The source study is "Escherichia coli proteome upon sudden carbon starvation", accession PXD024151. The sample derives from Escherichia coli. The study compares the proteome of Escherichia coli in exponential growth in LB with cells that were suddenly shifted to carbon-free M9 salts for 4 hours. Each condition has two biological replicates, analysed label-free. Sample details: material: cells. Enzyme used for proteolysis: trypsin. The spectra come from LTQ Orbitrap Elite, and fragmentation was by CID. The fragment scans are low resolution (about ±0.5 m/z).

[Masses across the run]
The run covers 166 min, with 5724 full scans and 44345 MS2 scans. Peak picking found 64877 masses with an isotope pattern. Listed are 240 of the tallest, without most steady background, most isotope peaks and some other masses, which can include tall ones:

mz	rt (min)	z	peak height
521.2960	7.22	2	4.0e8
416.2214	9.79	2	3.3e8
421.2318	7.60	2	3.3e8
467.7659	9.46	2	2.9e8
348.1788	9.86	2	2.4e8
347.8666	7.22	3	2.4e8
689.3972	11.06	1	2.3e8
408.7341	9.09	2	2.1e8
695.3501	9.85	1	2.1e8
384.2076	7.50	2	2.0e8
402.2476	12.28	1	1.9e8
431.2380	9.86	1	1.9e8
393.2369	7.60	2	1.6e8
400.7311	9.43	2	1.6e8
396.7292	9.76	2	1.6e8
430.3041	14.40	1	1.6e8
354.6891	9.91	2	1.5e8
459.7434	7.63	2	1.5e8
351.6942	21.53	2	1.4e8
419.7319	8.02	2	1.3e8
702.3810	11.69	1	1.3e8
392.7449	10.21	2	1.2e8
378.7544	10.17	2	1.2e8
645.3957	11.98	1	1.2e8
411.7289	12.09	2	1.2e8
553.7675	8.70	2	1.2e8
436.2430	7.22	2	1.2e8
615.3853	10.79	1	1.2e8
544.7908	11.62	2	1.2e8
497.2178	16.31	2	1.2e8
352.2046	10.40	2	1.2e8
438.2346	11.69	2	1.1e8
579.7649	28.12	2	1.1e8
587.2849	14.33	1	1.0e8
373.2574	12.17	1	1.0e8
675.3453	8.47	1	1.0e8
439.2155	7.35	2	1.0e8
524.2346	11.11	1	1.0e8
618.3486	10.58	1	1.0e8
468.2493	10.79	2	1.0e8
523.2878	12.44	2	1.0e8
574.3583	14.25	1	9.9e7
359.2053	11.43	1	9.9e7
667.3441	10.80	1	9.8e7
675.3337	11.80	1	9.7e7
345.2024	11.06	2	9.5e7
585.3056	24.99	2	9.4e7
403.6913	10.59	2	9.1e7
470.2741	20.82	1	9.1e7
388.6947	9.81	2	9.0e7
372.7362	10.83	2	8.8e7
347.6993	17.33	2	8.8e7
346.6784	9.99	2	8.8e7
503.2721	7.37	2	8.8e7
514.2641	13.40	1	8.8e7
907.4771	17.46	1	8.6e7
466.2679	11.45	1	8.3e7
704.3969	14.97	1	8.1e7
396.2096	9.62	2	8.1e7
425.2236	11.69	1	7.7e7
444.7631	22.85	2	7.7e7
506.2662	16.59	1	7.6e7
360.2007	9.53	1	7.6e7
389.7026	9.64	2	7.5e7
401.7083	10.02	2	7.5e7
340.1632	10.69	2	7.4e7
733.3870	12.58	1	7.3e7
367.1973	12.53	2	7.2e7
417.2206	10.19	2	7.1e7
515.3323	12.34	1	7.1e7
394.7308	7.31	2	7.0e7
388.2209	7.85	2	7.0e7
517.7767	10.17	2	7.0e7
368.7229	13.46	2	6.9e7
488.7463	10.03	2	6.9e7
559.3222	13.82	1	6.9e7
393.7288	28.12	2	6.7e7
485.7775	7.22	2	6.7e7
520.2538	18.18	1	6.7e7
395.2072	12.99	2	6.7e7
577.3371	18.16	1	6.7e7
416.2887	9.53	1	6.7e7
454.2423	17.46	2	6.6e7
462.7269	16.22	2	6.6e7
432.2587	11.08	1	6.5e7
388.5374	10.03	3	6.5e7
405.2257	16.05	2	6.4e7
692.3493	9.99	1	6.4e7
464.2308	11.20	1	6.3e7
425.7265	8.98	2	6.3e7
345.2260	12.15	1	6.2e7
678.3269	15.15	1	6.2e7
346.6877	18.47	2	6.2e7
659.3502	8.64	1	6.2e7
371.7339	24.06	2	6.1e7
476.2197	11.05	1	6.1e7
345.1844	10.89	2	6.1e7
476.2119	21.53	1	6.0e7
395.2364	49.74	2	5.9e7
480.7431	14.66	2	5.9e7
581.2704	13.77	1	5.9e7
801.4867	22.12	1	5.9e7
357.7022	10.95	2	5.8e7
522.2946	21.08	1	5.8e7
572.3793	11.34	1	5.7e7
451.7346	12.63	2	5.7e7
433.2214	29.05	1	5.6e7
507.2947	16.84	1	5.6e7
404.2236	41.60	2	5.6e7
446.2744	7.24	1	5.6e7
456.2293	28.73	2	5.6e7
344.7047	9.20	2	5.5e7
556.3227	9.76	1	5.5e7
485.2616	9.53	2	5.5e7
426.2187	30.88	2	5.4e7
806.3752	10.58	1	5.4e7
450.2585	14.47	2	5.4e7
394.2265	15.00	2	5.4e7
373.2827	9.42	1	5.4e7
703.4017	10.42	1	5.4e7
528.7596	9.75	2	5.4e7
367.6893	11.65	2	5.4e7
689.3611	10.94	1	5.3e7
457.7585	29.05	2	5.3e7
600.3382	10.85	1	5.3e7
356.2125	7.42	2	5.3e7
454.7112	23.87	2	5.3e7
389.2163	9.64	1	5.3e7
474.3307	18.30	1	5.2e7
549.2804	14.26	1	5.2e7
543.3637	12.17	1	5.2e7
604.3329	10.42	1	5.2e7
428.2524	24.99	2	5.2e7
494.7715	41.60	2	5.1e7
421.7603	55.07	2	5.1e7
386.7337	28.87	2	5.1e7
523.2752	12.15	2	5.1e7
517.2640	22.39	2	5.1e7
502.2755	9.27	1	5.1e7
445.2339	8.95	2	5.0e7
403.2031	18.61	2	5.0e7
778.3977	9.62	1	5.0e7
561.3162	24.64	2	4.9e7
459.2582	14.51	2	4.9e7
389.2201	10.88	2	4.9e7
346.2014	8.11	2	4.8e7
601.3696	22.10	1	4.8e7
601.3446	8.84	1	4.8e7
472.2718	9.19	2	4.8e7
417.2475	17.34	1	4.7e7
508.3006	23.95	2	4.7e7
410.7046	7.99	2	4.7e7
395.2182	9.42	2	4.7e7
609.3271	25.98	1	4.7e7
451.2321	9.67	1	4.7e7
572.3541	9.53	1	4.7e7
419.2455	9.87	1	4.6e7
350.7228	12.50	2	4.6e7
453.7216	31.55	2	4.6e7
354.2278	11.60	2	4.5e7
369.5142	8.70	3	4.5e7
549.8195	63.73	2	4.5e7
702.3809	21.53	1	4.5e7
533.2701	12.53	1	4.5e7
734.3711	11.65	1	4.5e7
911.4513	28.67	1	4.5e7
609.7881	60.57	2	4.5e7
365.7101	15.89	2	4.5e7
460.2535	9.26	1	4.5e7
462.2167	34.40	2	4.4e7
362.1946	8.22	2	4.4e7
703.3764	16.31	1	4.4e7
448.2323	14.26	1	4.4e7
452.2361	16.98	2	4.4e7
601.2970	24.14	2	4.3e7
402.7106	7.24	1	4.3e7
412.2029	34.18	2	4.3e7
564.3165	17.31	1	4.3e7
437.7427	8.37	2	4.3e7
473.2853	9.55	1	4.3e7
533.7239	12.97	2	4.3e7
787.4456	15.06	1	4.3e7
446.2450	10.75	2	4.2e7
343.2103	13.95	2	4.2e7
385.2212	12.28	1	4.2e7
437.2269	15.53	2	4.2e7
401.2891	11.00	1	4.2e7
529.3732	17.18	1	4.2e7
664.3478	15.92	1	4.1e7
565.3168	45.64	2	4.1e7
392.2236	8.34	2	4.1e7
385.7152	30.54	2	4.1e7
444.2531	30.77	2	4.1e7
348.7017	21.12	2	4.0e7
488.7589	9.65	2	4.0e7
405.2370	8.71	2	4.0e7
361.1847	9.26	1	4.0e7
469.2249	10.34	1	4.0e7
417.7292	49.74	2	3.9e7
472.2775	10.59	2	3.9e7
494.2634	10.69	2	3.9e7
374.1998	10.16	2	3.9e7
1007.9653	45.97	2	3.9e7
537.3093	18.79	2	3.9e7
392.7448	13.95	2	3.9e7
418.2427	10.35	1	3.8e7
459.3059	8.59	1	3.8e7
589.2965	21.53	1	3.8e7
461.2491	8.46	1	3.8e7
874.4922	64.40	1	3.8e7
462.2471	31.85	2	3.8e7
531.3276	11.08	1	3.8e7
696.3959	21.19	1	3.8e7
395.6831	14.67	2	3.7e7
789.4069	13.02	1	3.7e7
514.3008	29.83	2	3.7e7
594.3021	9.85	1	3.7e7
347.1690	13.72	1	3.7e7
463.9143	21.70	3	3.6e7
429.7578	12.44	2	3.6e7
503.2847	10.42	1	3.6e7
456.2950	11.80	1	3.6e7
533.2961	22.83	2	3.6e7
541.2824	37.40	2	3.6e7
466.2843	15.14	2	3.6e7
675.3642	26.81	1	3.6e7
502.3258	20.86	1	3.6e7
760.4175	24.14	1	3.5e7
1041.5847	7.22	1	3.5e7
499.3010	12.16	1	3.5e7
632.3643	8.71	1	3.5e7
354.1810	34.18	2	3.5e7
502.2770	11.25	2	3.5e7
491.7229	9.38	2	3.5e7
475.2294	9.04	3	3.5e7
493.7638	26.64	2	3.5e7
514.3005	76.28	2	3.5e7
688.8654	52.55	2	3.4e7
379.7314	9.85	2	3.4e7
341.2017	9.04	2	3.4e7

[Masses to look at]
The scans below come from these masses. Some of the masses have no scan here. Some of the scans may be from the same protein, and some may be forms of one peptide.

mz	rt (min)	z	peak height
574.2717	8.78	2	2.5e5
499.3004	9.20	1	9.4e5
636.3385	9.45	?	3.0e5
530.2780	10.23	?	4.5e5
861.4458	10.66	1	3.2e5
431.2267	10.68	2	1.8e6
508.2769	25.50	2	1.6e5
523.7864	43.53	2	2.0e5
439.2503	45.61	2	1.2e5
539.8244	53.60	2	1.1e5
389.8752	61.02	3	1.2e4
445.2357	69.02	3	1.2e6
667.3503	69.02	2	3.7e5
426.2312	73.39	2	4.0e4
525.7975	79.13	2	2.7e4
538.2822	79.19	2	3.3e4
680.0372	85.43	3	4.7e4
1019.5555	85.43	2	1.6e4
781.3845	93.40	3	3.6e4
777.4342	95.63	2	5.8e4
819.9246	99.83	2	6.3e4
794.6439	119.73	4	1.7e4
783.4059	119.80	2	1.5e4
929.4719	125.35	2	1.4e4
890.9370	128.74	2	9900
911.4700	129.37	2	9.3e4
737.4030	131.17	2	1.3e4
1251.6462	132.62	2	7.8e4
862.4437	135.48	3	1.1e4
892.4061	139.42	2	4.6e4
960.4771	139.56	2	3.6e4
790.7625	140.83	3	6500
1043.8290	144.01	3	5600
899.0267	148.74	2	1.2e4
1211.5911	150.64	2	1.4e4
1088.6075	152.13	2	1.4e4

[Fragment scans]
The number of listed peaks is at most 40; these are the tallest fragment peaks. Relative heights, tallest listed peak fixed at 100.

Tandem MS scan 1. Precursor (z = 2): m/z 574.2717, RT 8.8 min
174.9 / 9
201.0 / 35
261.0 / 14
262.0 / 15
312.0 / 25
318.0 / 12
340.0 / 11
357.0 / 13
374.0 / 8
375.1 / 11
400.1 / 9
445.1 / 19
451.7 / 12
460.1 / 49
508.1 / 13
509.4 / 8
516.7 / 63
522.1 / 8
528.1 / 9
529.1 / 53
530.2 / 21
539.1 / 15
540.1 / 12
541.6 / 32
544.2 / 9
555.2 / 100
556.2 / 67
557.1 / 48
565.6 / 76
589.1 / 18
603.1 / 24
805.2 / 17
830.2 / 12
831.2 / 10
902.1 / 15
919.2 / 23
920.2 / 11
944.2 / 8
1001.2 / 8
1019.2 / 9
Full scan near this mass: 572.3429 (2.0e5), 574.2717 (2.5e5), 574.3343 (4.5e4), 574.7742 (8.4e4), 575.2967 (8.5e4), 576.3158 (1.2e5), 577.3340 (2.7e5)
Marked peaks: 318.0 [y3] | 603.1 [y5] | 805.2 [y7] | 919.2 [y8] | 460.1 [y8 2+] | 516.7 [y9 2+] | 830.2 [b7] | 944.2 [b8] | 1001.2 [b9] | 902.1 [y8-NH3] | 528.1 [b5-NH3] | 201.0 [a2] | 920.2 [y8 13C]
Candidate peptides:
#1 DINSDRENGK, 99%

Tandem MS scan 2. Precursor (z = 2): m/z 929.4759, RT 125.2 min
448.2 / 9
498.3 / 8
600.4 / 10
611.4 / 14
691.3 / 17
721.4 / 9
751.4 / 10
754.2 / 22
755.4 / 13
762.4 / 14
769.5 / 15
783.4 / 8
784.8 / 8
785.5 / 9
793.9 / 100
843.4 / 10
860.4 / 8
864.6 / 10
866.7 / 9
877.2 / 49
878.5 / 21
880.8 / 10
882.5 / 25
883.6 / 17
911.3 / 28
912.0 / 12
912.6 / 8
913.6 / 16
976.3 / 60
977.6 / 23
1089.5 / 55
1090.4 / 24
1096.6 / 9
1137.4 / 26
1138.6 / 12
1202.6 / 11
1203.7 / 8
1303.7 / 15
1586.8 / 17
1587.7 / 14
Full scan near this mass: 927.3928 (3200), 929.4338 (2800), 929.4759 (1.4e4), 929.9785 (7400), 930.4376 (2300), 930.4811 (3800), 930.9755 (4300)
Marked peaks: 448.2 [y3] | 691.3 [y5] | 762.4 [y6] | 877.2 [y7] | 976.3 [y8] | 1089.5 [y9] | 1202.6 [y10] | 1303.7 [y11] | 1586.8 [y14] | 793.9 [y14 2+] | 843.4 [y15 2+] | 769.5 [b8] | 882.5 [b9] | 1096.6 [b11] | 860.4 [y7-NH3] | 784.8 [y14-H2O 2+] | 751.4 [b8-H2O] | 864.6 [b9-H2O] | 883.6 [b9 13C] | 1090.4 [y9 13C] | 1203.7 [y10 13C] | 1587.7 [y14 13C]
Candidate peptides:
#1 TAVPDATLIVDANESWR, 99%

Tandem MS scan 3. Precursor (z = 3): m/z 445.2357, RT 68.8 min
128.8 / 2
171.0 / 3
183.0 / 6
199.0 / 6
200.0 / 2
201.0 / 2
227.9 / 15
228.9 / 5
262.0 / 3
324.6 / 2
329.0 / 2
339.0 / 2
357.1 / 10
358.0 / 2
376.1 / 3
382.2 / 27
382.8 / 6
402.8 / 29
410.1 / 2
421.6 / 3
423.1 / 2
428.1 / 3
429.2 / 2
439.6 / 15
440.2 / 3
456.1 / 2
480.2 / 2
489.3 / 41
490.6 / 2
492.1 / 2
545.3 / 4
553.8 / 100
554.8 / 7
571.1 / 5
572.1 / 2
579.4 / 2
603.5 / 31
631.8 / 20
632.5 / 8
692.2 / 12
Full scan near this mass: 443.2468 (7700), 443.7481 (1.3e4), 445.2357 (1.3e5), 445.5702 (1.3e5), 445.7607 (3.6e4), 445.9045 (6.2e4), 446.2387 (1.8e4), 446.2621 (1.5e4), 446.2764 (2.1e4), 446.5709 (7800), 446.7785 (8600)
Marked peaks: 492.1 [y4] | 382.2 [y6 2+] | 439.6 [y7 2+] | 489.3 [y8 2+] | 553.8 [y9 2+] | 603.5 [y10 2+] | 402.8 [y10 3+] | 631.8 [y11 2+] | 128.8 [b2] | 227.9 [b3] | 357.1 [b4] | 456.1 [b5] | 571.1 [b6] | 339.0 [b4-H2O] | 358.0 [b4 13C] | 572.1 [b6 13C]
Candidate peptides:
#1 AGVEVDDRGFIR, 90%
#2 KAMSAQDLLNSR, 5%

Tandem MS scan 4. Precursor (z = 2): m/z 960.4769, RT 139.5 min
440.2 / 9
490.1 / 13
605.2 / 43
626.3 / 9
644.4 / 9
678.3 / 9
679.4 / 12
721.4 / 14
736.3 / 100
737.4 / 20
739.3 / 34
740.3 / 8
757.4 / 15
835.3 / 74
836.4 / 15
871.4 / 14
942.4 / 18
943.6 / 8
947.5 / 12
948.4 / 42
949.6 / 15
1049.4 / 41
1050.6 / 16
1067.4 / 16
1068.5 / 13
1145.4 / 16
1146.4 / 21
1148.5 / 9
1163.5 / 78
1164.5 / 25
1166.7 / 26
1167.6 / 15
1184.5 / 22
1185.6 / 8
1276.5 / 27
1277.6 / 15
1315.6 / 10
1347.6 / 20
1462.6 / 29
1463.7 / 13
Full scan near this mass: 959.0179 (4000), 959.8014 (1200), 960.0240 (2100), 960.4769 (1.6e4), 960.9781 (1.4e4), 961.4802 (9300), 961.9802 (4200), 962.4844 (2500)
Marked peaks: 490.1 [y4] | 605.2 [y5] | 736.3 [y6] | 835.3 [y7] | 948.4 [y8] | 1049.4 [y9] | 1163.5 [y10] | 1276.5 [y11] | 1347.6 [y12] | 1462.6 [y13] | 644.4 [b7] | 757.4 [b8] | 871.4 [b9] | 1184.5 [b12] | 1315.6 [b13] | 1145.4 [y10-H2O] | 1146.4 [y10-NH3] | 440.2 [b5-H2O] | 626.3 [b7-H2O] | 739.3 [b8-H2O] | 1166.7 [b12-H2O] | 737.4 [y6 13C] | 836.4 [y7 13C] | 949.6 [y8 13C] | 1050.6 [y9 13C] | 1164.5 [y10 13C] | 1185.6 [b12 13C] | 1277.6 [y11 13C] | 1463.7 [y13 13C]
Candidate peptides:
#1 GTVSLDALNTLVMDEADR, 99%

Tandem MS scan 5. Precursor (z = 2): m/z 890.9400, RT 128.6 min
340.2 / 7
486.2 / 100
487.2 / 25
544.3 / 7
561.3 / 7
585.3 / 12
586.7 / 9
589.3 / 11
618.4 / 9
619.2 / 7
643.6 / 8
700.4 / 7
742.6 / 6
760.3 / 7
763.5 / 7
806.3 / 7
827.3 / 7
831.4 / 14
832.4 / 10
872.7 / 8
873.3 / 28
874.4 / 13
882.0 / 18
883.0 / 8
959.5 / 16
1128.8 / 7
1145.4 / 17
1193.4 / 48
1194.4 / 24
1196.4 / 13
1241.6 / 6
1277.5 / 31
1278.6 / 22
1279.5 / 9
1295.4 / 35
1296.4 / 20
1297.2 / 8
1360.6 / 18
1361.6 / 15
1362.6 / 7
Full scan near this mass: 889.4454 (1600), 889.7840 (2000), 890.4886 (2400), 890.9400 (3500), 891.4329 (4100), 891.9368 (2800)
Marked peaks: 486.2 [y4] | 585.3 [y5] | 700.4 [y6] | 831.4 [y7] | 959.5 [y8] | 1145.4 [y9] | 1360.6 [y12] | 1196.4 [b11] | 1295.4 [b12] | 1277.5 [b12-H2O] | 882.0 [precursor-H2O 2+] | 487.2 [y4 13C] | 1278.6 [b12-H2O 13C] | 1296.4 [b12 13C] | 1361.6 [y12 13C]
Candidate peptides:
#1 GSLYGGTWQMDVPELK, 90%

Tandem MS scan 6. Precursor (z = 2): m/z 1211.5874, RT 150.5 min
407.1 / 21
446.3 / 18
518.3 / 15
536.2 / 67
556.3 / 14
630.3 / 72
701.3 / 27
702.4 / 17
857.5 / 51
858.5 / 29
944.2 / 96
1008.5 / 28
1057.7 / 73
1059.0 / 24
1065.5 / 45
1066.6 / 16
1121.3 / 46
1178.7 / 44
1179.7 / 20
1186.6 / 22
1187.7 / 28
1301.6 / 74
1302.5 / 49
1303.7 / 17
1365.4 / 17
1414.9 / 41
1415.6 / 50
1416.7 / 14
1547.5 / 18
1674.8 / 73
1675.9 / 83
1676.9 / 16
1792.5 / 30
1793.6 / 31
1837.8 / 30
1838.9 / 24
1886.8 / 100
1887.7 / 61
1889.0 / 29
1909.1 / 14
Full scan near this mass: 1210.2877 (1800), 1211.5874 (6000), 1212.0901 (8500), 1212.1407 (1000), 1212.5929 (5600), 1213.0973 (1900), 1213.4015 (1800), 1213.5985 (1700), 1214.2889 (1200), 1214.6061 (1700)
Marked peaks: 446.3 [y4] | 630.3 [y6] | 857.5 [y8] | 1057.7 [y10] | 1186.6 [y11] | 1301.6 [y12] | 1414.9 [y13] | 1674.8 [y15] | 1886.8 [y17] | 944.2 [y17 2+] | 407.1 [b3] | 536.2 [b4] | 1121.3 [b9] | 1365.4 [b11] | 1792.5 [b15] | 518.3 [b4-H2O] | 1547.5 [b13-H2O] | 1008.5 [b8 or y18 2+] | 858.5 [y8 13C] | 1302.5 [y12 13C] | 1675.9 [y15 13C] | 1793.6 [b15 13C] | 1887.7 [y17 13C]
Candidate peptides:
#1 DYQEPDPYLDETVNIALDLAK, 99%

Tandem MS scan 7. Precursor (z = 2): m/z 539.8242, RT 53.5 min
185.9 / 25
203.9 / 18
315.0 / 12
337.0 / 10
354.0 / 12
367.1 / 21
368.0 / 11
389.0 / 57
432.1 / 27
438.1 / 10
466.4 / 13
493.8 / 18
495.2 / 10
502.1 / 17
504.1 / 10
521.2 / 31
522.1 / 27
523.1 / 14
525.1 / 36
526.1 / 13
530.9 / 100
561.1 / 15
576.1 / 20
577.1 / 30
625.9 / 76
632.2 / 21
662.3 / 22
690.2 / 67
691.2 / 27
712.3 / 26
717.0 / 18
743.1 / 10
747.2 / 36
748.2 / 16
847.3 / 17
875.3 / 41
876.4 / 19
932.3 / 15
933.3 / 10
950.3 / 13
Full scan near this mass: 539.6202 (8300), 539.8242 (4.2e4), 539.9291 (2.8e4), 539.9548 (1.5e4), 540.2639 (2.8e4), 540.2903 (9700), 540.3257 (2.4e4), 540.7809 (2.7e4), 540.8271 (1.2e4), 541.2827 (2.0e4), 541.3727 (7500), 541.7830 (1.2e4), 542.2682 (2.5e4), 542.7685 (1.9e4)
Marked peaks: 203.9 [y2] | 389.0 [y4] | 502.1 [y5] | 712.3 [y7] | 367.1 [b3] | 577.1 [b5] | 690.2 [b6] | 747.2 [b7] | 875.3 [b8] | 438.1 [b8 2+] | 932.3 [b9] | 185.9 [y2-H2O] | 315.0 [y3-NH3] | 662.3 [a6] | 530.9 [precursor-H2O 2+] | 691.2 [b6 13C] | 748.2 [b7 13C] | 876.4 [b8 13C] | 933.3 [b9 13C]
Candidate peptides:
#1 (pyro)-QVRPLIGQGK, 99%

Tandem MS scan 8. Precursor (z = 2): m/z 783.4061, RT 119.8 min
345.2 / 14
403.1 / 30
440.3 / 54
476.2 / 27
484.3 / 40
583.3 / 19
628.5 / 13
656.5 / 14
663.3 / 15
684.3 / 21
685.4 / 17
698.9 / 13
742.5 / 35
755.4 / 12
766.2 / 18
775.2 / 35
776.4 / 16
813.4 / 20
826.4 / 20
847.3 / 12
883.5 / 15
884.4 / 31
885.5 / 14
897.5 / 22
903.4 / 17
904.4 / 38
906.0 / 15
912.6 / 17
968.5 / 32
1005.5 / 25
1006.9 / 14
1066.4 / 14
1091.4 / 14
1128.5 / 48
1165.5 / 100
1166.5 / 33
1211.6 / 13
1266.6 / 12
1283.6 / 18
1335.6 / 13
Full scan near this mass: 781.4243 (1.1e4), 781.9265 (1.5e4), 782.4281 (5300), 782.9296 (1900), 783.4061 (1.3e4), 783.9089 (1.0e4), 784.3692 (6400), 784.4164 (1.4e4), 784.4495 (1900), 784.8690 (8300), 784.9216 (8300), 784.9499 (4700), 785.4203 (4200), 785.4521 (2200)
Marked peaks: 345.2 [y3] | 476.2 [y4] | 775.2 [y7] | 903.4 [y9] | 663.3 [b6] | 776.4 [y7 13C]
Candidate peptides:
#1 AVLDYTGADALMIGR, 90%

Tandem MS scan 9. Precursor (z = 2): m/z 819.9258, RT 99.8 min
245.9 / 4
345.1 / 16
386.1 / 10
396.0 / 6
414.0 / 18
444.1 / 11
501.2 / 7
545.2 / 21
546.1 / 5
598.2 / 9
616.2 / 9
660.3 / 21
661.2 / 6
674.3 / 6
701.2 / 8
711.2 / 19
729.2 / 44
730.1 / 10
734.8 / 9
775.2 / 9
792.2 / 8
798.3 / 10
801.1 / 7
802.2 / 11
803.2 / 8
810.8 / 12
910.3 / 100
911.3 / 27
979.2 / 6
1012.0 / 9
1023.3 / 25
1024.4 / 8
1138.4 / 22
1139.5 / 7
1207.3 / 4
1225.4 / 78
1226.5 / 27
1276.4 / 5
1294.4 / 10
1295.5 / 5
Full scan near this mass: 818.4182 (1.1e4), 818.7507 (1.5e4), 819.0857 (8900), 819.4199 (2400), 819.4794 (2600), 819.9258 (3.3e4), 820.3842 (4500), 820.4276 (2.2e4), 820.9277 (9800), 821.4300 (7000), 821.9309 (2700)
Marked peaks: 245.9 [y2] | 345.1 [y3] | 444.1 [y4] | 545.2 [y5] | 660.3 [y6] | 910.3 [y8] | 1023.3 [y9] | 1138.4 [y10] | 1225.4 [y11] | 734.8 [y14 2+] | 414.0 [b5] | 501.2 [b6] | 616.2 [b7] | 729.2 [b8] | 979.2 [b10] | 1294.4 [b13] | 1207.3 [y11-H2O] | 396.0 [b5-H2O] | 598.2 [b7-H2O] | 711.2 [b8-H2O] | 798.3 [b9-H2O] | 1276.4 [b13-H2O] | 386.1 [a5] | 810.8 [precursor-H2O 2+] | 546.1 [y5 13C] | 661.2 [y6 13C] | 730.1 [b8 13C] | 911.3 [y8 13C] | 1024.4 [y9 13C] | 1139.5 [y10 13C] | 1226.5 [y11 13C] | 1295.5 [b13 13C]
Candidate peptides:
#1 GLSGVSDISYDTVVAR, 99%

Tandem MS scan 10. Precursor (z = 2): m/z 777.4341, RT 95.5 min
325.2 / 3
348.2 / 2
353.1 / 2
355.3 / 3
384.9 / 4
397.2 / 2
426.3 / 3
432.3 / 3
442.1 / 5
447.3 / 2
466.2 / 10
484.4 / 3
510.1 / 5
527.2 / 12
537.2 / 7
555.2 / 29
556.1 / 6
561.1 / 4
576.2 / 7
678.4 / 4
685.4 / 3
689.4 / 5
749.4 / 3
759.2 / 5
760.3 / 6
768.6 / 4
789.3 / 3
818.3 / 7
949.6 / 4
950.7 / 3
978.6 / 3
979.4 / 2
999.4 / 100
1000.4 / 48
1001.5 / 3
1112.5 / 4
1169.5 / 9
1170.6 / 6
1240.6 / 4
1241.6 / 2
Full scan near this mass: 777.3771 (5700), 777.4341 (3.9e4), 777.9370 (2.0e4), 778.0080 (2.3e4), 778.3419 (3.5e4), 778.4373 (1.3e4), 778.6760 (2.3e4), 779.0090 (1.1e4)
Marked peaks: 348.2 [y3] | 447.3 [y4] | 576.2 [y5] | 789.3 [y7] | 999.4 [y9] | 1112.5 [y10] | 1169.5 [y11] | 1240.6 [y12] | 685.4 [y13 2+] | 442.1 [b5] | 555.2 [b6] | 978.6 [b10] | 537.2 [b6-H2O] | 527.2 [a6] | 556.1 [b6 13C] | 979.4 [b10 13C] | 1000.4 [y9 13C] | 1170.6 [y11 13C] | 1241.6 [y12 13C]
Candidate peptides:
#1 LAEAGLPLNVEVNSK, 99%

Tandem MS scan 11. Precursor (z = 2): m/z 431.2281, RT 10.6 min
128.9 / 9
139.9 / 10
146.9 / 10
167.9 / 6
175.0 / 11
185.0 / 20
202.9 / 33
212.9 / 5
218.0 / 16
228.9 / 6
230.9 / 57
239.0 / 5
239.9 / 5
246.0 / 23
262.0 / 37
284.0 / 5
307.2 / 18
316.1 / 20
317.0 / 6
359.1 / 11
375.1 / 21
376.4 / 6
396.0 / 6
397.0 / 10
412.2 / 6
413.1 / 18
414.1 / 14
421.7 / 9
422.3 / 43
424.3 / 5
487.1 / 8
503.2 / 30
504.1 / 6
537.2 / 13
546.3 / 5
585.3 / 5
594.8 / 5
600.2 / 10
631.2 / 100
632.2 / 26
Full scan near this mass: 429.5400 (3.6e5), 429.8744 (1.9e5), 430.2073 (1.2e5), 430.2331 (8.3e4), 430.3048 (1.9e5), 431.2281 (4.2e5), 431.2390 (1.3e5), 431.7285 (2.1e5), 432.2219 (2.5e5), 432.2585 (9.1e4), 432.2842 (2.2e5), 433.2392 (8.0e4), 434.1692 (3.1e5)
Marked peaks: 175.0 [y1] | 262.0 [y2] | 375.1 [y3] | 503.2 [y4] | 631.2 [y5] | 316.1 [y5 2+] | 230.9 [b2] | 359.1 [b3] | 487.1 [b4] | 600.2 [b5] | 212.9 [b2-H2O] | 202.9 [a2] | 422.3 [precursor-H2O 2+] | 504.1 [y4 13C] | 632.2 [y5 13C]
Candidate peptides:
#1 TEQQISR, 99%

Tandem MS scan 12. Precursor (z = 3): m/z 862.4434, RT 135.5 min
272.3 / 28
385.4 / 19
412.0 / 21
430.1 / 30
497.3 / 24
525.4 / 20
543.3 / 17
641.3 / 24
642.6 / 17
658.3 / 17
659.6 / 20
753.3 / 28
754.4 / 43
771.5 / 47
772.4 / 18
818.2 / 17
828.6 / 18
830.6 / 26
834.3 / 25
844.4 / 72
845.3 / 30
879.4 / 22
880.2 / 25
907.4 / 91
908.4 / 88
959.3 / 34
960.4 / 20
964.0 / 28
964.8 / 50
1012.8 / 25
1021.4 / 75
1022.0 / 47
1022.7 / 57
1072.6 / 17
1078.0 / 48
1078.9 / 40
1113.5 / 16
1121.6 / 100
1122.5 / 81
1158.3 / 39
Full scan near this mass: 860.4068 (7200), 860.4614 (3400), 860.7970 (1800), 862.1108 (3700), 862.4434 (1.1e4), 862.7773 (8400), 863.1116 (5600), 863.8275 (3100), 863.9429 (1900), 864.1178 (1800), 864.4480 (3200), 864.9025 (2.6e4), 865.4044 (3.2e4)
Marked peaks: 272.3 [y2] | 385.4 [y3] | 879.4 [y15 2+] | 907.4 [y16 2+] | 964.0 [y17 2+] | 1021.4 [y18 2+] | 1078.0 [y19 2+] | 1121.6 [y20 2+] | 430.1 [b4] | 543.3 [b5] | 658.3 [b6] | 771.5 [b7] | 828.6 [b8] | 1012.8 [y18-H2O 2+] | 525.4 [b5-H2O] | 641.3 [b6-NH3] | 753.3 [b7-H2O] | 754.4 [b7-NH3] | 772.4 [b7 13C]
Candidate peptides:
#1 DNISLDLGNNAEAVILREDM(ox)LPR picked at isotope +1, 90%

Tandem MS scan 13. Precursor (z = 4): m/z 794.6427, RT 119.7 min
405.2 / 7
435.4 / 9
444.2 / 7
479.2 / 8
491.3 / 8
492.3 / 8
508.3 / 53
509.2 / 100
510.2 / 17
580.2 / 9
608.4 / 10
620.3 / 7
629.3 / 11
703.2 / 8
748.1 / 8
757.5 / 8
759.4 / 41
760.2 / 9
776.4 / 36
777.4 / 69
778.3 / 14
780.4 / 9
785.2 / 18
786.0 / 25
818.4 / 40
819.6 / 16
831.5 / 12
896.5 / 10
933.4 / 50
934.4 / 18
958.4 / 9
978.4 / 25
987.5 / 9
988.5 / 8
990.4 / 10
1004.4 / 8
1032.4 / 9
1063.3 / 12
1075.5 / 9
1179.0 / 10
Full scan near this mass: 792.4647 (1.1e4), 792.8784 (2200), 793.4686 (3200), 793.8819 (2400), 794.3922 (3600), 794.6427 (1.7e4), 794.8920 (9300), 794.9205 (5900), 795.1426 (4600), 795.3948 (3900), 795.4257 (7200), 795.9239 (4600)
Marked peaks: 608.4 [y5] | 818.4 [y7] | 933.4 [y8] | 1032.4 [y9] | 896.5 [b18 2+] | 978.4 [b19 2+] | 1179.0 [b23 2+] | 703.2 [y6-H2O] | 759.4 [a8] | 748.1 [b15 2+ or b22 3+] | 819.6 [y7 13C] | 934.4 [y8 13C]
Candidate peptides:
#1 DSGDGKVQTLGAVEHSPLYTSVDPLQSMSR picked at isotope +1, 90%

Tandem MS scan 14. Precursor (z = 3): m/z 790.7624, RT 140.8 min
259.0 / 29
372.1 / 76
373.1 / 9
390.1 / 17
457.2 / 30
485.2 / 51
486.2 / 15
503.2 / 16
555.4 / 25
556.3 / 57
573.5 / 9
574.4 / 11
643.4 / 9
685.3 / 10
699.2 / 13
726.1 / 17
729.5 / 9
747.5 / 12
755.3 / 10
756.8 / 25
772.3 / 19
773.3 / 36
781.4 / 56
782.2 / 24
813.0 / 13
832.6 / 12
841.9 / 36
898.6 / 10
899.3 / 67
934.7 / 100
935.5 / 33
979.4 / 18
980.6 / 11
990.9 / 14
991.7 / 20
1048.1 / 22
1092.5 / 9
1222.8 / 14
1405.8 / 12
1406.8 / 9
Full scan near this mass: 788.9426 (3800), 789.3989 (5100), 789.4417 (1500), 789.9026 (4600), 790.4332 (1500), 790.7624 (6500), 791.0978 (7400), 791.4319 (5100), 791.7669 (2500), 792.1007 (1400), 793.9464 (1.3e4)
Marked peaks: no assignments
Candidate peptides: unidentified

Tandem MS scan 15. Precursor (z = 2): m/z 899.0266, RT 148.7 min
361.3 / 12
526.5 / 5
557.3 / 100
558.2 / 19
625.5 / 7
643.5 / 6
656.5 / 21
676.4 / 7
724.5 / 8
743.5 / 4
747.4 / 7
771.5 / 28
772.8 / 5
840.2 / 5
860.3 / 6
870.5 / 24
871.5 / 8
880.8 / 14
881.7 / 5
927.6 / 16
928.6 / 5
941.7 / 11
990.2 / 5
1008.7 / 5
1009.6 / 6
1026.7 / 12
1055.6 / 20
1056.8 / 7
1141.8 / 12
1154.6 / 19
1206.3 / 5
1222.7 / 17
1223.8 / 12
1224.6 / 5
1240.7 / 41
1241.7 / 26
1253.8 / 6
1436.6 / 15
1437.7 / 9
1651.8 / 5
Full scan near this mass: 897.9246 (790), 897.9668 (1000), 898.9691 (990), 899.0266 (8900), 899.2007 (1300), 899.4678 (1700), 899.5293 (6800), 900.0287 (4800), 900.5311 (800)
Marked peaks: 361.3 [y3] | 557.3 [y5] | 656.5 [y6] | 771.5 [y7] | 870.5 [y8] | 941.7 [y9] | 1055.6 [y10] | 1154.6 [y11] | 1253.8 [y12] | 643.5 [b6] | 927.6 [b9] | 1026.7 [b10] | 1141.8 [b11] | 1240.7 [b12] | 1436.6 [b14] | 526.5 [b5-H2O] | 625.5 [b6-H2O] | 724.5 [b7-H2O] | 1008.7 [b10-H2O] | 1009.6 [b10-NH3] | 1222.7 [b12-H2O] | 558.2 [y5 13C] | 871.5 [y8 13C] | 928.6 [b9 13C] | 1241.7 [b12 13C] | 1437.7 [b14 13C]
Candidate peptides:
#1 SILTEVVNAVDVPVTLK, 99%

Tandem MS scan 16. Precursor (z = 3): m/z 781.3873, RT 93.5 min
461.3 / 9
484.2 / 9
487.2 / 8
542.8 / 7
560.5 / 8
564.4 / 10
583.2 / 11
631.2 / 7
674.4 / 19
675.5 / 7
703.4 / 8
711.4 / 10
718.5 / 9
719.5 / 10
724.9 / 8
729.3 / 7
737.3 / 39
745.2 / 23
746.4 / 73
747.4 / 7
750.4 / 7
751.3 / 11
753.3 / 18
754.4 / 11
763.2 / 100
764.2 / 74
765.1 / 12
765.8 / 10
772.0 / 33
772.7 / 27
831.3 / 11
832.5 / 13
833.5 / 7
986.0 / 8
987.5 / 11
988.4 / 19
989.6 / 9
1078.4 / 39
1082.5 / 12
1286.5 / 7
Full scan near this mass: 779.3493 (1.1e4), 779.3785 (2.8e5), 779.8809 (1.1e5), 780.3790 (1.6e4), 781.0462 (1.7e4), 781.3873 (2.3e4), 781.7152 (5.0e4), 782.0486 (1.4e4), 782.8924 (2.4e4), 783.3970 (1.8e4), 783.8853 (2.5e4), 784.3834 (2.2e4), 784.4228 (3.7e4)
Marked peaks: no assignments
Candidate peptides: no confident match

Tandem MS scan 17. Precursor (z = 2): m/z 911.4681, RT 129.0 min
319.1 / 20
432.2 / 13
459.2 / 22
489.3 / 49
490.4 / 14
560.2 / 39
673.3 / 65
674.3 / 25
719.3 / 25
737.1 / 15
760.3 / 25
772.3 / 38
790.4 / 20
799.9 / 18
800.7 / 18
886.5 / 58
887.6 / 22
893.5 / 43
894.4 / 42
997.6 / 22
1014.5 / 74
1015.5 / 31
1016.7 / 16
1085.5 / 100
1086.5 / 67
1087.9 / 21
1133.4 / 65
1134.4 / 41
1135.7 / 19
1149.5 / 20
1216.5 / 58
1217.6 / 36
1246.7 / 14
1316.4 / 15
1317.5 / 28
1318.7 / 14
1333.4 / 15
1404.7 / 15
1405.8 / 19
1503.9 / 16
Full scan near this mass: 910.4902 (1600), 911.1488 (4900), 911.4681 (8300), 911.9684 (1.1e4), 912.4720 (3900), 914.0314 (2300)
Marked peaks: 319.1 [y3] | 432.2 [y4] | 489.3 [y5] | 560.2 [y6] | 673.3 [y7] | 772.3 [y8] | 886.5 [y9] | 1014.5 [y10] | 1085.5 [y11] | 1216.5 [y12] | 1317.5 [y13] | 1404.7 [y14] | 737.1 [b7] | 1149.5 [b11] | 1333.4 [b13] | 719.3 [b7-H2O] | 790.4 [b8-H2O] | 1316.4 [b13-NH3] | 490.4 [y5 13C] | 674.3 [y7 13C] | 887.6 [y9 13C] | 1015.5 [y10 13C] | 1086.5 [y11 13C] | 1217.6 [y12 13C]
Candidate peptides:
#1 IGC(cam)SSTMAQNVLAGLTAK, 99%

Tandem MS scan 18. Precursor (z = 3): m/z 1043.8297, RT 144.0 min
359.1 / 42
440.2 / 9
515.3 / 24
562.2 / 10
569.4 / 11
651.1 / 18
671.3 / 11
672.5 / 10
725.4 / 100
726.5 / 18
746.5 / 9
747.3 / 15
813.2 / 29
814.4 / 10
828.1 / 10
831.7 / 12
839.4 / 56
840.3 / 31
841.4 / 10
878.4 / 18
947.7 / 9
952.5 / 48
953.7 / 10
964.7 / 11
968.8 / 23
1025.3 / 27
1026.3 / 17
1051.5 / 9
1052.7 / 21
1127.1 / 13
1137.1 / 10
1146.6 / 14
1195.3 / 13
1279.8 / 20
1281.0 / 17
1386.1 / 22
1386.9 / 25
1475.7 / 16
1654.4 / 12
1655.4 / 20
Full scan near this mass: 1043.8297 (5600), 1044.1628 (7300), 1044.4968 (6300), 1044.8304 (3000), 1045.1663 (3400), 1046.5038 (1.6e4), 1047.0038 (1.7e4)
Marked peaks: no assignments
Candidate peptides: no reliable match

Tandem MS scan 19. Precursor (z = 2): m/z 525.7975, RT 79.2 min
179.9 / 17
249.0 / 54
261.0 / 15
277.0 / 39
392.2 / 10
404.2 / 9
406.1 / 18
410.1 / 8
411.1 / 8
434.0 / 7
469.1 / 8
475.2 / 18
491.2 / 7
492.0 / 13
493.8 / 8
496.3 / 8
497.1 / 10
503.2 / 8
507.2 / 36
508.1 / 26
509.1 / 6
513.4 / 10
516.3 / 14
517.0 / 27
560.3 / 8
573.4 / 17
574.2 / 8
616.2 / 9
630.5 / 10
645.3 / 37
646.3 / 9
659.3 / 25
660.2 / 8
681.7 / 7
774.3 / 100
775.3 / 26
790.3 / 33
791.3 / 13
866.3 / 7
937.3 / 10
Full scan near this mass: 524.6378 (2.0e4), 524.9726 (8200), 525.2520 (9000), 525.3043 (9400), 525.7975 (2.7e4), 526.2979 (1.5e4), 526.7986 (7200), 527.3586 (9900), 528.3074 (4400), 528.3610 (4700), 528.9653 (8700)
Marked peaks: 404.2 [y4] | 475.2 [y5] | 645.3 [y7] | 774.3 [y8] | 937.3 [y9] | 469.1 [y9 2+] | 277.0 [b2] | 406.1 [b3] | 249.0 [a2] | 517.0 [precursor-H2O 2+] | 646.3 [y7 13C] | 775.3 [y8 13C]
Candidate peptides:
#1 LYEGLASGLK, 99%

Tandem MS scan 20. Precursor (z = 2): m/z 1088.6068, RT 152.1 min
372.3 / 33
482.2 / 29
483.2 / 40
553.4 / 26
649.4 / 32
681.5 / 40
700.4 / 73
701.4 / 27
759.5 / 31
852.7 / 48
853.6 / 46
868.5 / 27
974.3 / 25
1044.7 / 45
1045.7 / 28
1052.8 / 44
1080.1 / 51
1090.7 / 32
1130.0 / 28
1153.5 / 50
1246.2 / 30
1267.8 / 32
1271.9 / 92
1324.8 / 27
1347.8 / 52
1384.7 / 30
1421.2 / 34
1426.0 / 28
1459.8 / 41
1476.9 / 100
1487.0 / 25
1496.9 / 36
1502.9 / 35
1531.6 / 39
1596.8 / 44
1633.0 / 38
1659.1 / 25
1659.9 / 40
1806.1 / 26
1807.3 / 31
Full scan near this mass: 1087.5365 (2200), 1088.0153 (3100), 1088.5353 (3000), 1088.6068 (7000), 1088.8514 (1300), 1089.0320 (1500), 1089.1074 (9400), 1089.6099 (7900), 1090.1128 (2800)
Marked peaks: 372.3 [y4] | 700.4 [y7] | 1596.8 [y16] | 681.5 [b7] | 1476.9 [b15] | 1659.1 [b17-H2O] | 701.4 [y7 13C]
Candidate peptides:
#1 (pyro)-QGIQVATGDGILNLLSLQPAGK, 90%

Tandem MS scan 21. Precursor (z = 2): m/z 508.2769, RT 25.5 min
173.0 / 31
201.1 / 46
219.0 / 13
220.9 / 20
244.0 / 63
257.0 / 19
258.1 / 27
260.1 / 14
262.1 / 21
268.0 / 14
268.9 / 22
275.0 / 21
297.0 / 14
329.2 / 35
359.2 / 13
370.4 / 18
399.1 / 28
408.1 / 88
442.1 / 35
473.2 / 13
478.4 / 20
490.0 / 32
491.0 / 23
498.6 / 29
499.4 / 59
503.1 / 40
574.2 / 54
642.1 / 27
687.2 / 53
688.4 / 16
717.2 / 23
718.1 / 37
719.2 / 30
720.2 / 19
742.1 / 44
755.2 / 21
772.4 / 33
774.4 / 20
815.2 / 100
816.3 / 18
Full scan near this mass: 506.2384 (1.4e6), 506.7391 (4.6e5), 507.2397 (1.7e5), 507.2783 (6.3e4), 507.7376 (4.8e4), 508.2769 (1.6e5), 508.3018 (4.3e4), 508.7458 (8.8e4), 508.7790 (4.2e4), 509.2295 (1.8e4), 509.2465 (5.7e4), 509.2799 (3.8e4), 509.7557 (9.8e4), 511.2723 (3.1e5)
Marked peaks: 244.0 [y2] | 359.2 [y3] | 503.1 [y5] | 574.2 [y6] | 687.2 [y7] | 815.2 [y8] | 408.1 [y8 2+] | 201.1 [b2] | 329.2 [b3] | 442.1 [b4] | 772.4 [b8] | 755.2 [b8-NH3] | 173.0 [a2] | 499.4 [precursor-H2O 2+] | 688.4 [y7 13C] | 816.3 [y8 13C]
Candidate peptides:
#1 TVQIAGSDPK, 99%

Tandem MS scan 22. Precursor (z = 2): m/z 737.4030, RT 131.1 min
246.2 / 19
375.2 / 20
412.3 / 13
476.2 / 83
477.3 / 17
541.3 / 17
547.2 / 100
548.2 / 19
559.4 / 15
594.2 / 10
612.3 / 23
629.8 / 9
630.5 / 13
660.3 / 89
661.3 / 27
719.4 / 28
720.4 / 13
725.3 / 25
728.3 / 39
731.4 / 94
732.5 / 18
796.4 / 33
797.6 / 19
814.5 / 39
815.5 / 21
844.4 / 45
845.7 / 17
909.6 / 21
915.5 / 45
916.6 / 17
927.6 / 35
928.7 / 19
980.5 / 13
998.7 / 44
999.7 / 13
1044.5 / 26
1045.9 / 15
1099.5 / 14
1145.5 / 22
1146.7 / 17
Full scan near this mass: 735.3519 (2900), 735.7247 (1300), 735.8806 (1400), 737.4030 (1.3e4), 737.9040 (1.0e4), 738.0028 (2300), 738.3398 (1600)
Marked peaks: 246.2 [y2] | 375.2 [y3] | 476.2 [y4] | 547.2 [y5] | 660.3 [y6] | 731.4 [y7] | 844.4 [y8] | 915.5 [y9] | 1044.5 [y10] | 1145.5 [y11] | 629.8 [y12 2+] | 814.5 [b9] | 927.6 [b10] | 998.7 [b11] | 1099.5 [b12] | 412.3 [b5-H2O] | 541.3 [b6-H2O] | 612.3 [b7-H2O] | 725.3 [b8-H2O] | 796.4 [b9-H2O] | 909.6 [b10-H2O] | 980.5 [b11-H2O] | 728.3 [precursor-H2O 2+] | 477.3 [y4 13C] | 548.2 [y5 13C] | 661.3 [y6 13C] | 732.5 [y7 13C] | 797.6 [b9-H2O 13C] | 815.5 [b9 13C] | 916.6 [y9 13C] | 928.7 [b10 13C] | 999.7 [b11 13C]
Candidate peptides:
#1 TGGLTEALALATEAR, 99%

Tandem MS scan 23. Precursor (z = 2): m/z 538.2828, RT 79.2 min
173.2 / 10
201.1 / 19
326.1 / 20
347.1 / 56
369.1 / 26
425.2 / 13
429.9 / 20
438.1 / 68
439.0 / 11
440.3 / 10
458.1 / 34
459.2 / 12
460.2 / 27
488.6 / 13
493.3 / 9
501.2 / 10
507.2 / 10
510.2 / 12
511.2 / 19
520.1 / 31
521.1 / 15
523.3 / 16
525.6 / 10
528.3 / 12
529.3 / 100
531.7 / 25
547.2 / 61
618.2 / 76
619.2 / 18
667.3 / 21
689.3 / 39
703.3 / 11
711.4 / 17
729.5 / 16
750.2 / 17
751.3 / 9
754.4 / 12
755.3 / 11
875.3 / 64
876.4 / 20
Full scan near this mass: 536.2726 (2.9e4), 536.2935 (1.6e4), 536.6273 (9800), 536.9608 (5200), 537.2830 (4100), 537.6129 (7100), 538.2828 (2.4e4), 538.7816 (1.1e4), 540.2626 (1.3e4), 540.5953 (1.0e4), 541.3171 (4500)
Marked peaks: 347.1 [y3] | 460.2 [y4] | 547.2 [y5] | 618.2 [y6] | 689.3 [y7] | 875.3 [y8] | 438.1 [y8 2+] | 488.6 [y9 2+] | 201.1 [b2] | 458.1 [b4] | 729.5 [b7] | 369.1 [b3-H2O] | 511.2 [b5-H2O] | 173.2 [a2] | 501.2 [a5] | 459.2 [b4 13C] | 619.2 [y6 13C] | 876.4 [y8 13C]
Candidate peptides:
#1 VTWAASLGDR, 99%

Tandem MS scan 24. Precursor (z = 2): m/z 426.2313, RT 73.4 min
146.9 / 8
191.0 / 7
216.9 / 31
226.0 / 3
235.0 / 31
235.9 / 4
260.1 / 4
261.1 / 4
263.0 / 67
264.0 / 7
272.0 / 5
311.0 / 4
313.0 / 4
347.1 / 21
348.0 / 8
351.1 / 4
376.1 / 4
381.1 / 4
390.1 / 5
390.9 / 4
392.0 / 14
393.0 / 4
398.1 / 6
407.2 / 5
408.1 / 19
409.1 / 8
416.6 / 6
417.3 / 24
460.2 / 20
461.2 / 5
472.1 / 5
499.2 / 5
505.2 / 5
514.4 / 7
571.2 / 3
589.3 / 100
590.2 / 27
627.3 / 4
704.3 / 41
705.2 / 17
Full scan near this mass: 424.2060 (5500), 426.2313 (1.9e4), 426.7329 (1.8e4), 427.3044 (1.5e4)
Marked peaks: 146.9 [y1] | 260.1 [y2] | 347.1 [y3] | 460.2 [y4] | 589.3 [y5] | 704.3 [y6] | 263.0 [b2] | 392.0 [b3] | 505.2 [b4] | 571.2 [y5-H2O] | 235.0 [a2] | 417.3 [precursor-H2O 2+] | 393.0 [b3 13C] | 461.2 [y4 13C] | 590.2 [y5 13C]
Candidate peptides:
#1 FDELSLK, 99%

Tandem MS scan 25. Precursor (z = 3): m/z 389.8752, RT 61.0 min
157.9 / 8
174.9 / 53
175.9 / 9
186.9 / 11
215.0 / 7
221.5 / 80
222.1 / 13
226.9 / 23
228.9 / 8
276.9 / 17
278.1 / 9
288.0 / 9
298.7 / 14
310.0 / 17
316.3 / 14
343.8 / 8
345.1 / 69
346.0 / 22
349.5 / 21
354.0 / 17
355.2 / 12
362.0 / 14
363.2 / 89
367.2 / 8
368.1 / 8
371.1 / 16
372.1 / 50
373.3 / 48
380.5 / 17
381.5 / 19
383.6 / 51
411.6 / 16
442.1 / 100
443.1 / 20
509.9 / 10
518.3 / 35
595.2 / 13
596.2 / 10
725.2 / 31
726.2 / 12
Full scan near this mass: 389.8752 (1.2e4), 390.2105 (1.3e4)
Marked peaks: 174.9 [y1] | 288.0 [y2] | 345.1 [y3] | 442.1 [y4] | 221.5 [y4 2+] | 343.8 [y6 2+] | 518.3 [y9 2+] | 298.7 [b5 2+] | 725.2 [b6] | 363.2 [b6 2+] | 411.6 [b7 2+] | 157.9 [y1-NH3] | 354.0 [b6-H2O 2+] | 383.6 [precursor-H2O 3+] | 443.1 [y4 13C] | 726.2 [b6 13C]
Candidate peptides:
#1 MVHIDEPGIR picked at isotope +1, 99%

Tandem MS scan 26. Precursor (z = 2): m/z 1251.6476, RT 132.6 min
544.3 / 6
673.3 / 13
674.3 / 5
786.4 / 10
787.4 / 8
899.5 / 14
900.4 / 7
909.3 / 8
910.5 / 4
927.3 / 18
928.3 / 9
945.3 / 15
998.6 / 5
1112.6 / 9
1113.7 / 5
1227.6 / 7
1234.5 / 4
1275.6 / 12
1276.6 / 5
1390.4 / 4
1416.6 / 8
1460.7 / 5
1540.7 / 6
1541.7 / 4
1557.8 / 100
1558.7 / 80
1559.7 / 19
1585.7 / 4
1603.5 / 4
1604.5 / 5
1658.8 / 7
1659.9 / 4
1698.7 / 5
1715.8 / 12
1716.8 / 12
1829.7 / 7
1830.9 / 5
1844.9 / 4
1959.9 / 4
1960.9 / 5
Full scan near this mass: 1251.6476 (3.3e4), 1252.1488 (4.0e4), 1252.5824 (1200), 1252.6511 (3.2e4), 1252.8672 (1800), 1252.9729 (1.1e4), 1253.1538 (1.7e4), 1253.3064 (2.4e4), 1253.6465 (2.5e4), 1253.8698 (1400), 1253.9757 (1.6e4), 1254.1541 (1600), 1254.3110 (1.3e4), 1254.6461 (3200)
Marked peaks: 544.3 [y5] | 673.3 [y6] | 786.4 [y7] | 899.5 [y8] | 998.6 [y9] | 1112.6 [y10] | 1275.6 [y11] | 1460.7 [y13] | 1557.8 [y14] | 1658.8 [y15] | 1715.8 [y16] | 1844.9 [y17] | 1959.9 [y18] | 945.3 [b10] | 1227.6 [b13] | 1603.5 [b16] | 1829.7 [b18] | 1540.7 [y14-NH3] | 927.3 [b10-H2O] | 1585.7 [b16-H2O] | 1698.7 [b17-H2O] | 674.3 [y6 13C] | 900.4 [y8 13C] | 928.3 [b10-H2O 13C] | 1113.7 [y10 13C] | 1276.6 [y11 13C] | 1541.7 [y14-NH3 13C] | 1558.7 [y14 13C] | 1659.9 [y15 13C] | 1830.9 [b18 13C] | 1960.9 [y18 13C]
Candidate peptides:
#1 GSVAIDDEGTPGQYNVLIENGILK, 99%

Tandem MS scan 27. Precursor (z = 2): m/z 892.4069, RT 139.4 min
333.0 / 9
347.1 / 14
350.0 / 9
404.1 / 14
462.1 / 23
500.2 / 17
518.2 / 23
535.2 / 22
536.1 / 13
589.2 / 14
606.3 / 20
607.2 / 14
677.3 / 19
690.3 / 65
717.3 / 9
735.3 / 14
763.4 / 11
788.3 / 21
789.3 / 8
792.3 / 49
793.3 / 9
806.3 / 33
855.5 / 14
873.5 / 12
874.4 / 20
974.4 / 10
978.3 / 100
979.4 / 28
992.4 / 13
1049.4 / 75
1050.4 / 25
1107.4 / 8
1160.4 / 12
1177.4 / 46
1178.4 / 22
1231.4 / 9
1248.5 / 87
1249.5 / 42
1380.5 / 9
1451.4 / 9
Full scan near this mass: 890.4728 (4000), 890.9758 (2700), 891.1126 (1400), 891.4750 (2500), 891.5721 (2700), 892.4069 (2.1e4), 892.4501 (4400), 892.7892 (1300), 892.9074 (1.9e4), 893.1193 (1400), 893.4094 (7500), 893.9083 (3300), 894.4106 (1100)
Marked peaks: 333.0 [y3] | 404.1 [y4] | 535.2 [y5] | 606.3 [y6] | 677.3 [y7] | 792.3 [y8] | 978.3 [y9] | 1049.4 [y10] | 1177.4 [y11] | 1248.5 [y12] | 350.0 [b3] | 536.1 [b5] | 607.2 [b6] | 735.3 [b7] | 806.3 [b8] | 992.4 [b9] | 1107.4 [b10] | 1380.5 [b13] | 1451.4 [b14] | 717.3 [b7-H2O] | 788.3 [b8-H2O] | 974.4 [b9-H2O] | 518.2 [b5-H2O or y5-NH3] | 589.2 [b6-H2O or y6-NH3] | 1160.4 [b11-H2O or y11-NH3] | 1231.4 [b12-H2O or y12-NH3] | 793.3 [y8 13C] | 979.4 [y9 13C] | 1050.4 [y10 13C]
Candidate peptides:
#1 SFDSVAQAWDAAMADAK, 99%

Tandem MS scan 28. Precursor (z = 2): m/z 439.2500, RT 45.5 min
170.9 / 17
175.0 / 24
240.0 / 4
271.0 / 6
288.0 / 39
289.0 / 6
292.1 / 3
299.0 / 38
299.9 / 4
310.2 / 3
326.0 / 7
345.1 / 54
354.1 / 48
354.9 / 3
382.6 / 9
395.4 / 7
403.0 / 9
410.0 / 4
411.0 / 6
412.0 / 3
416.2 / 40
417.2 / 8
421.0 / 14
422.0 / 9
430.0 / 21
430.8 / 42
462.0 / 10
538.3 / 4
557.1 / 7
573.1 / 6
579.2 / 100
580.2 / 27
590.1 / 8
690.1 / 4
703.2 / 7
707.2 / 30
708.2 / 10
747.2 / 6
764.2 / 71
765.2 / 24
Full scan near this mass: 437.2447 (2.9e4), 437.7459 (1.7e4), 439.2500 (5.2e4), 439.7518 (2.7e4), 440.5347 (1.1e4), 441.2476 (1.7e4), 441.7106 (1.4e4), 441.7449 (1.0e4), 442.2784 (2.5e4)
Marked peaks: 175.0 [y1] | 288.0 [y2] | 416.2 [y3] | 579.2 [y4] | 707.2 [y5] | 354.1 [y5 2+] | 764.2 [y6] | 382.6 [y6 2+] | 170.9 [b2] | 299.0 [b3] | 462.0 [b4] | 590.1 [b5] | 703.2 [b6] | 690.1 [y5-NH3] | 747.2 [y6-NH3] | 573.1 [b5-NH3] | 430.0 [precursor-H2O 2+] | 417.2 [y3 13C] | 580.2 [y4 13C] | 708.2 [y5 13C] | 765.2 [y6 13C]
Candidate peptides:
#1 IGQYQLR, 99%

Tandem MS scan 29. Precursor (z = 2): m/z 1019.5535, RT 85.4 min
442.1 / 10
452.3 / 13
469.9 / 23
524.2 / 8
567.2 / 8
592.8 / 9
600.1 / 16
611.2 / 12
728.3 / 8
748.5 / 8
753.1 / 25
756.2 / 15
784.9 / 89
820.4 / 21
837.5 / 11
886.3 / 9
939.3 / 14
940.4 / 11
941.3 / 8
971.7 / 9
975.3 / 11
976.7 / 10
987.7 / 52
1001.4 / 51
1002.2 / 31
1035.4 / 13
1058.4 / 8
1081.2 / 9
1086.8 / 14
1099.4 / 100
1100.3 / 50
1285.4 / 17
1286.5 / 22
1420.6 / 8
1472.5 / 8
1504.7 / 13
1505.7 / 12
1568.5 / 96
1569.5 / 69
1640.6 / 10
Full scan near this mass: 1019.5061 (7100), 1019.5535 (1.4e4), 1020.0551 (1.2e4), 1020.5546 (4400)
Marked peaks: 600.1 [y5] | 756.2 [y7] | 1099.4 [y10] | 1285.4 [y12] | 1568.5 [y15] | 784.9 [y15 2+] | 820.4 [y16 2+] | 469.9 [b5] | 567.2 [b6] | 753.1 [b8] | 939.3 [b10] | 442.1 [a5] | 940.4 [b10 13C] | 1100.3 [y10 13C] | 1569.5 [y15 13C]
Candidate peptides:
#1 GVELAPGESVPM(ox)VGVVEKPK, 90%

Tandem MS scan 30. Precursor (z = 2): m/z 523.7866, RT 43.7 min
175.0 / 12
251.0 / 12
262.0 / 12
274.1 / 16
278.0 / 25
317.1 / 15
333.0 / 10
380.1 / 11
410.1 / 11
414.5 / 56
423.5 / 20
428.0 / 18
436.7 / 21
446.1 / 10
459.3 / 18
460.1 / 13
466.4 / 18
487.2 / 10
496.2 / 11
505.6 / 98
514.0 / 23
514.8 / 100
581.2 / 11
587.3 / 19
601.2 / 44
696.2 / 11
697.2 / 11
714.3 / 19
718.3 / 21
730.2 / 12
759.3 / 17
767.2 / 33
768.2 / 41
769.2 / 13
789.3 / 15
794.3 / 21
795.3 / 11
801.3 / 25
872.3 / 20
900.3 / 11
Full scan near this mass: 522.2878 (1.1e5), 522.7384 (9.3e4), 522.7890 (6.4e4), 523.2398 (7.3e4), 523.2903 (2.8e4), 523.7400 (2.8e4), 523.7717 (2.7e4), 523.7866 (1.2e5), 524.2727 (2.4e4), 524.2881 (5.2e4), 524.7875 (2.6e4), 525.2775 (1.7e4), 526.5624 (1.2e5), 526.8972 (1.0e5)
Marked peaks: 274.1 [y2] | 487.2 [y4] | 601.2 [y5] | 714.3 [y6] | 801.3 [y7] | 436.7 [y8 2+] | 333.0 [b4] | 446.1 [b5] | 697.2 [y6-NH3] | 175.0 [b2 or y1] | 872.3 [b9 or y8] | 514.8 [precursor-H2O 2+]
Candidate peptides:
#1 SSASLNNVVR, 99%

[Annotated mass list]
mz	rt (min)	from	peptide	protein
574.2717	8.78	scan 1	DINSDRENGK	menA
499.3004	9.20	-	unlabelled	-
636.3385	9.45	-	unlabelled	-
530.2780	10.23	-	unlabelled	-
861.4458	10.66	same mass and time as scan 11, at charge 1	TEQQISR	menA
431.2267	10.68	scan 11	TEQQISR	menA
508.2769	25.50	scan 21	TVQIAGSDPK	dusB
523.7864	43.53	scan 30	SSASLNNVVR	flgI
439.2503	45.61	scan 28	IGQYQLR	dusB
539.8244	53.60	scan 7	(pyro)-QVRPLIGQGK	glsA2
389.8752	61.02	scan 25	MVHIDEPGIR picked at isotope +1	dusB
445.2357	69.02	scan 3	AGVEVDDRGFIR	lpdA
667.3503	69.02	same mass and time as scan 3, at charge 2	AGVEVDDRGFIR	lpdA
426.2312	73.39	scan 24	FDELSLK	prc
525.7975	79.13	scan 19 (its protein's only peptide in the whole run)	LYEGLASGLK	yhfZ (rests on one peptide)
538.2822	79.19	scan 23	VTWAASLGDR	greB
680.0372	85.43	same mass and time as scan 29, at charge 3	GVELAPGESVPM(ox)VGVVEKPK	galU
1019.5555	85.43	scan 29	GVELAPGESVPM(ox)VGVVEKPK	galU
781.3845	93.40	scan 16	unlabelled	-
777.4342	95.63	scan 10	LAEAGLPLNVEVNSK	tamB
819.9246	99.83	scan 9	GLSGVSDISYDTVVAR	glsA2
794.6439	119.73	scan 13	DSGDGKVQTLGAVEHSPLYTSVDPLQSMSR picked at isotope +1	tldD
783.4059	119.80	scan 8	AVLDYTGADALMIGR	dusB
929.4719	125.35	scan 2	TAVPDATLIVDANESWR	ycjG
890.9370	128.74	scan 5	GSLYGGTWQMDVPELK	tamB
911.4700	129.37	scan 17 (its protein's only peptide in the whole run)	IGC(cam)SSTMAQNVLAGLTAK	qseA (rests on one peptide)
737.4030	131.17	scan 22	TGGLTEALALATEAR	ycjG
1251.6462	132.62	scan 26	GSVAIDDEGTPGQYNVLIENGILK	tldD
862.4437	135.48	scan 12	DNISLDLGNNAEAVILREDM(ox)LPR picked at isotope +1	nusA
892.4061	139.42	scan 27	SFDSVAQAWDAAMADAK	folC
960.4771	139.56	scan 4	GTVSLDALNTLVMDEADR	dbpA
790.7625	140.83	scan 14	unlabelled	-
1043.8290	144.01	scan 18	unlabelled	-
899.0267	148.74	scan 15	SILTEVVNAVDVPVTLK	dusB
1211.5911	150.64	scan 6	DYQEPDPYLDETVNIALDLAK	prc
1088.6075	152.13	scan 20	(pyro)-QGIQVATGDGILNLLSLQPAGK	fmt

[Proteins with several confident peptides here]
- Scans 1 and 11: 2 peptides of 1,4-dihydroxy-2-naphthoate octaprenyltransferase (menA, P32166). These scans cover residues 2-8 and 204-213 of its 308 residues.
- Scans 2 and 22: 2 peptides of L-Ala-D/L-Glu epimerase (ycjG, P51981). These scans cover residues 166-182 and 251-265 of its 321 residues.
- Scans 5 and 10: 2 peptides of Translocation and assembly module subunit TamB (tamB, P39321). These scans cover residues 345-359 and 474-489 of its 1259 residues.
- Scans 6 and 24: 2 peptides of Tail-specific protease (prc, P23865). These scans cover residues 172-178 and 648-668 of its 682 residues.
- Scans 7 and 9: 2 peptides of Glutaminase 2 (glsA2, P0A6W2). These scans cover residues 16-25 and 144-159 of its 308 residues.
- Scans 8, 15, 21, 25 and 28: 5 peptides of tRNA-dihydrouridine synthase B (dusB, P0ABT7). These scans cover residues 3-9, 58-77, 123-139 and 211-225 of its 321 residues.
- Scans 13 and 26: 2 peptides of Metalloprotease TldD (tldD, P0AGG8). These scans cover residues 102-131 and 307-330 of its 481 residues.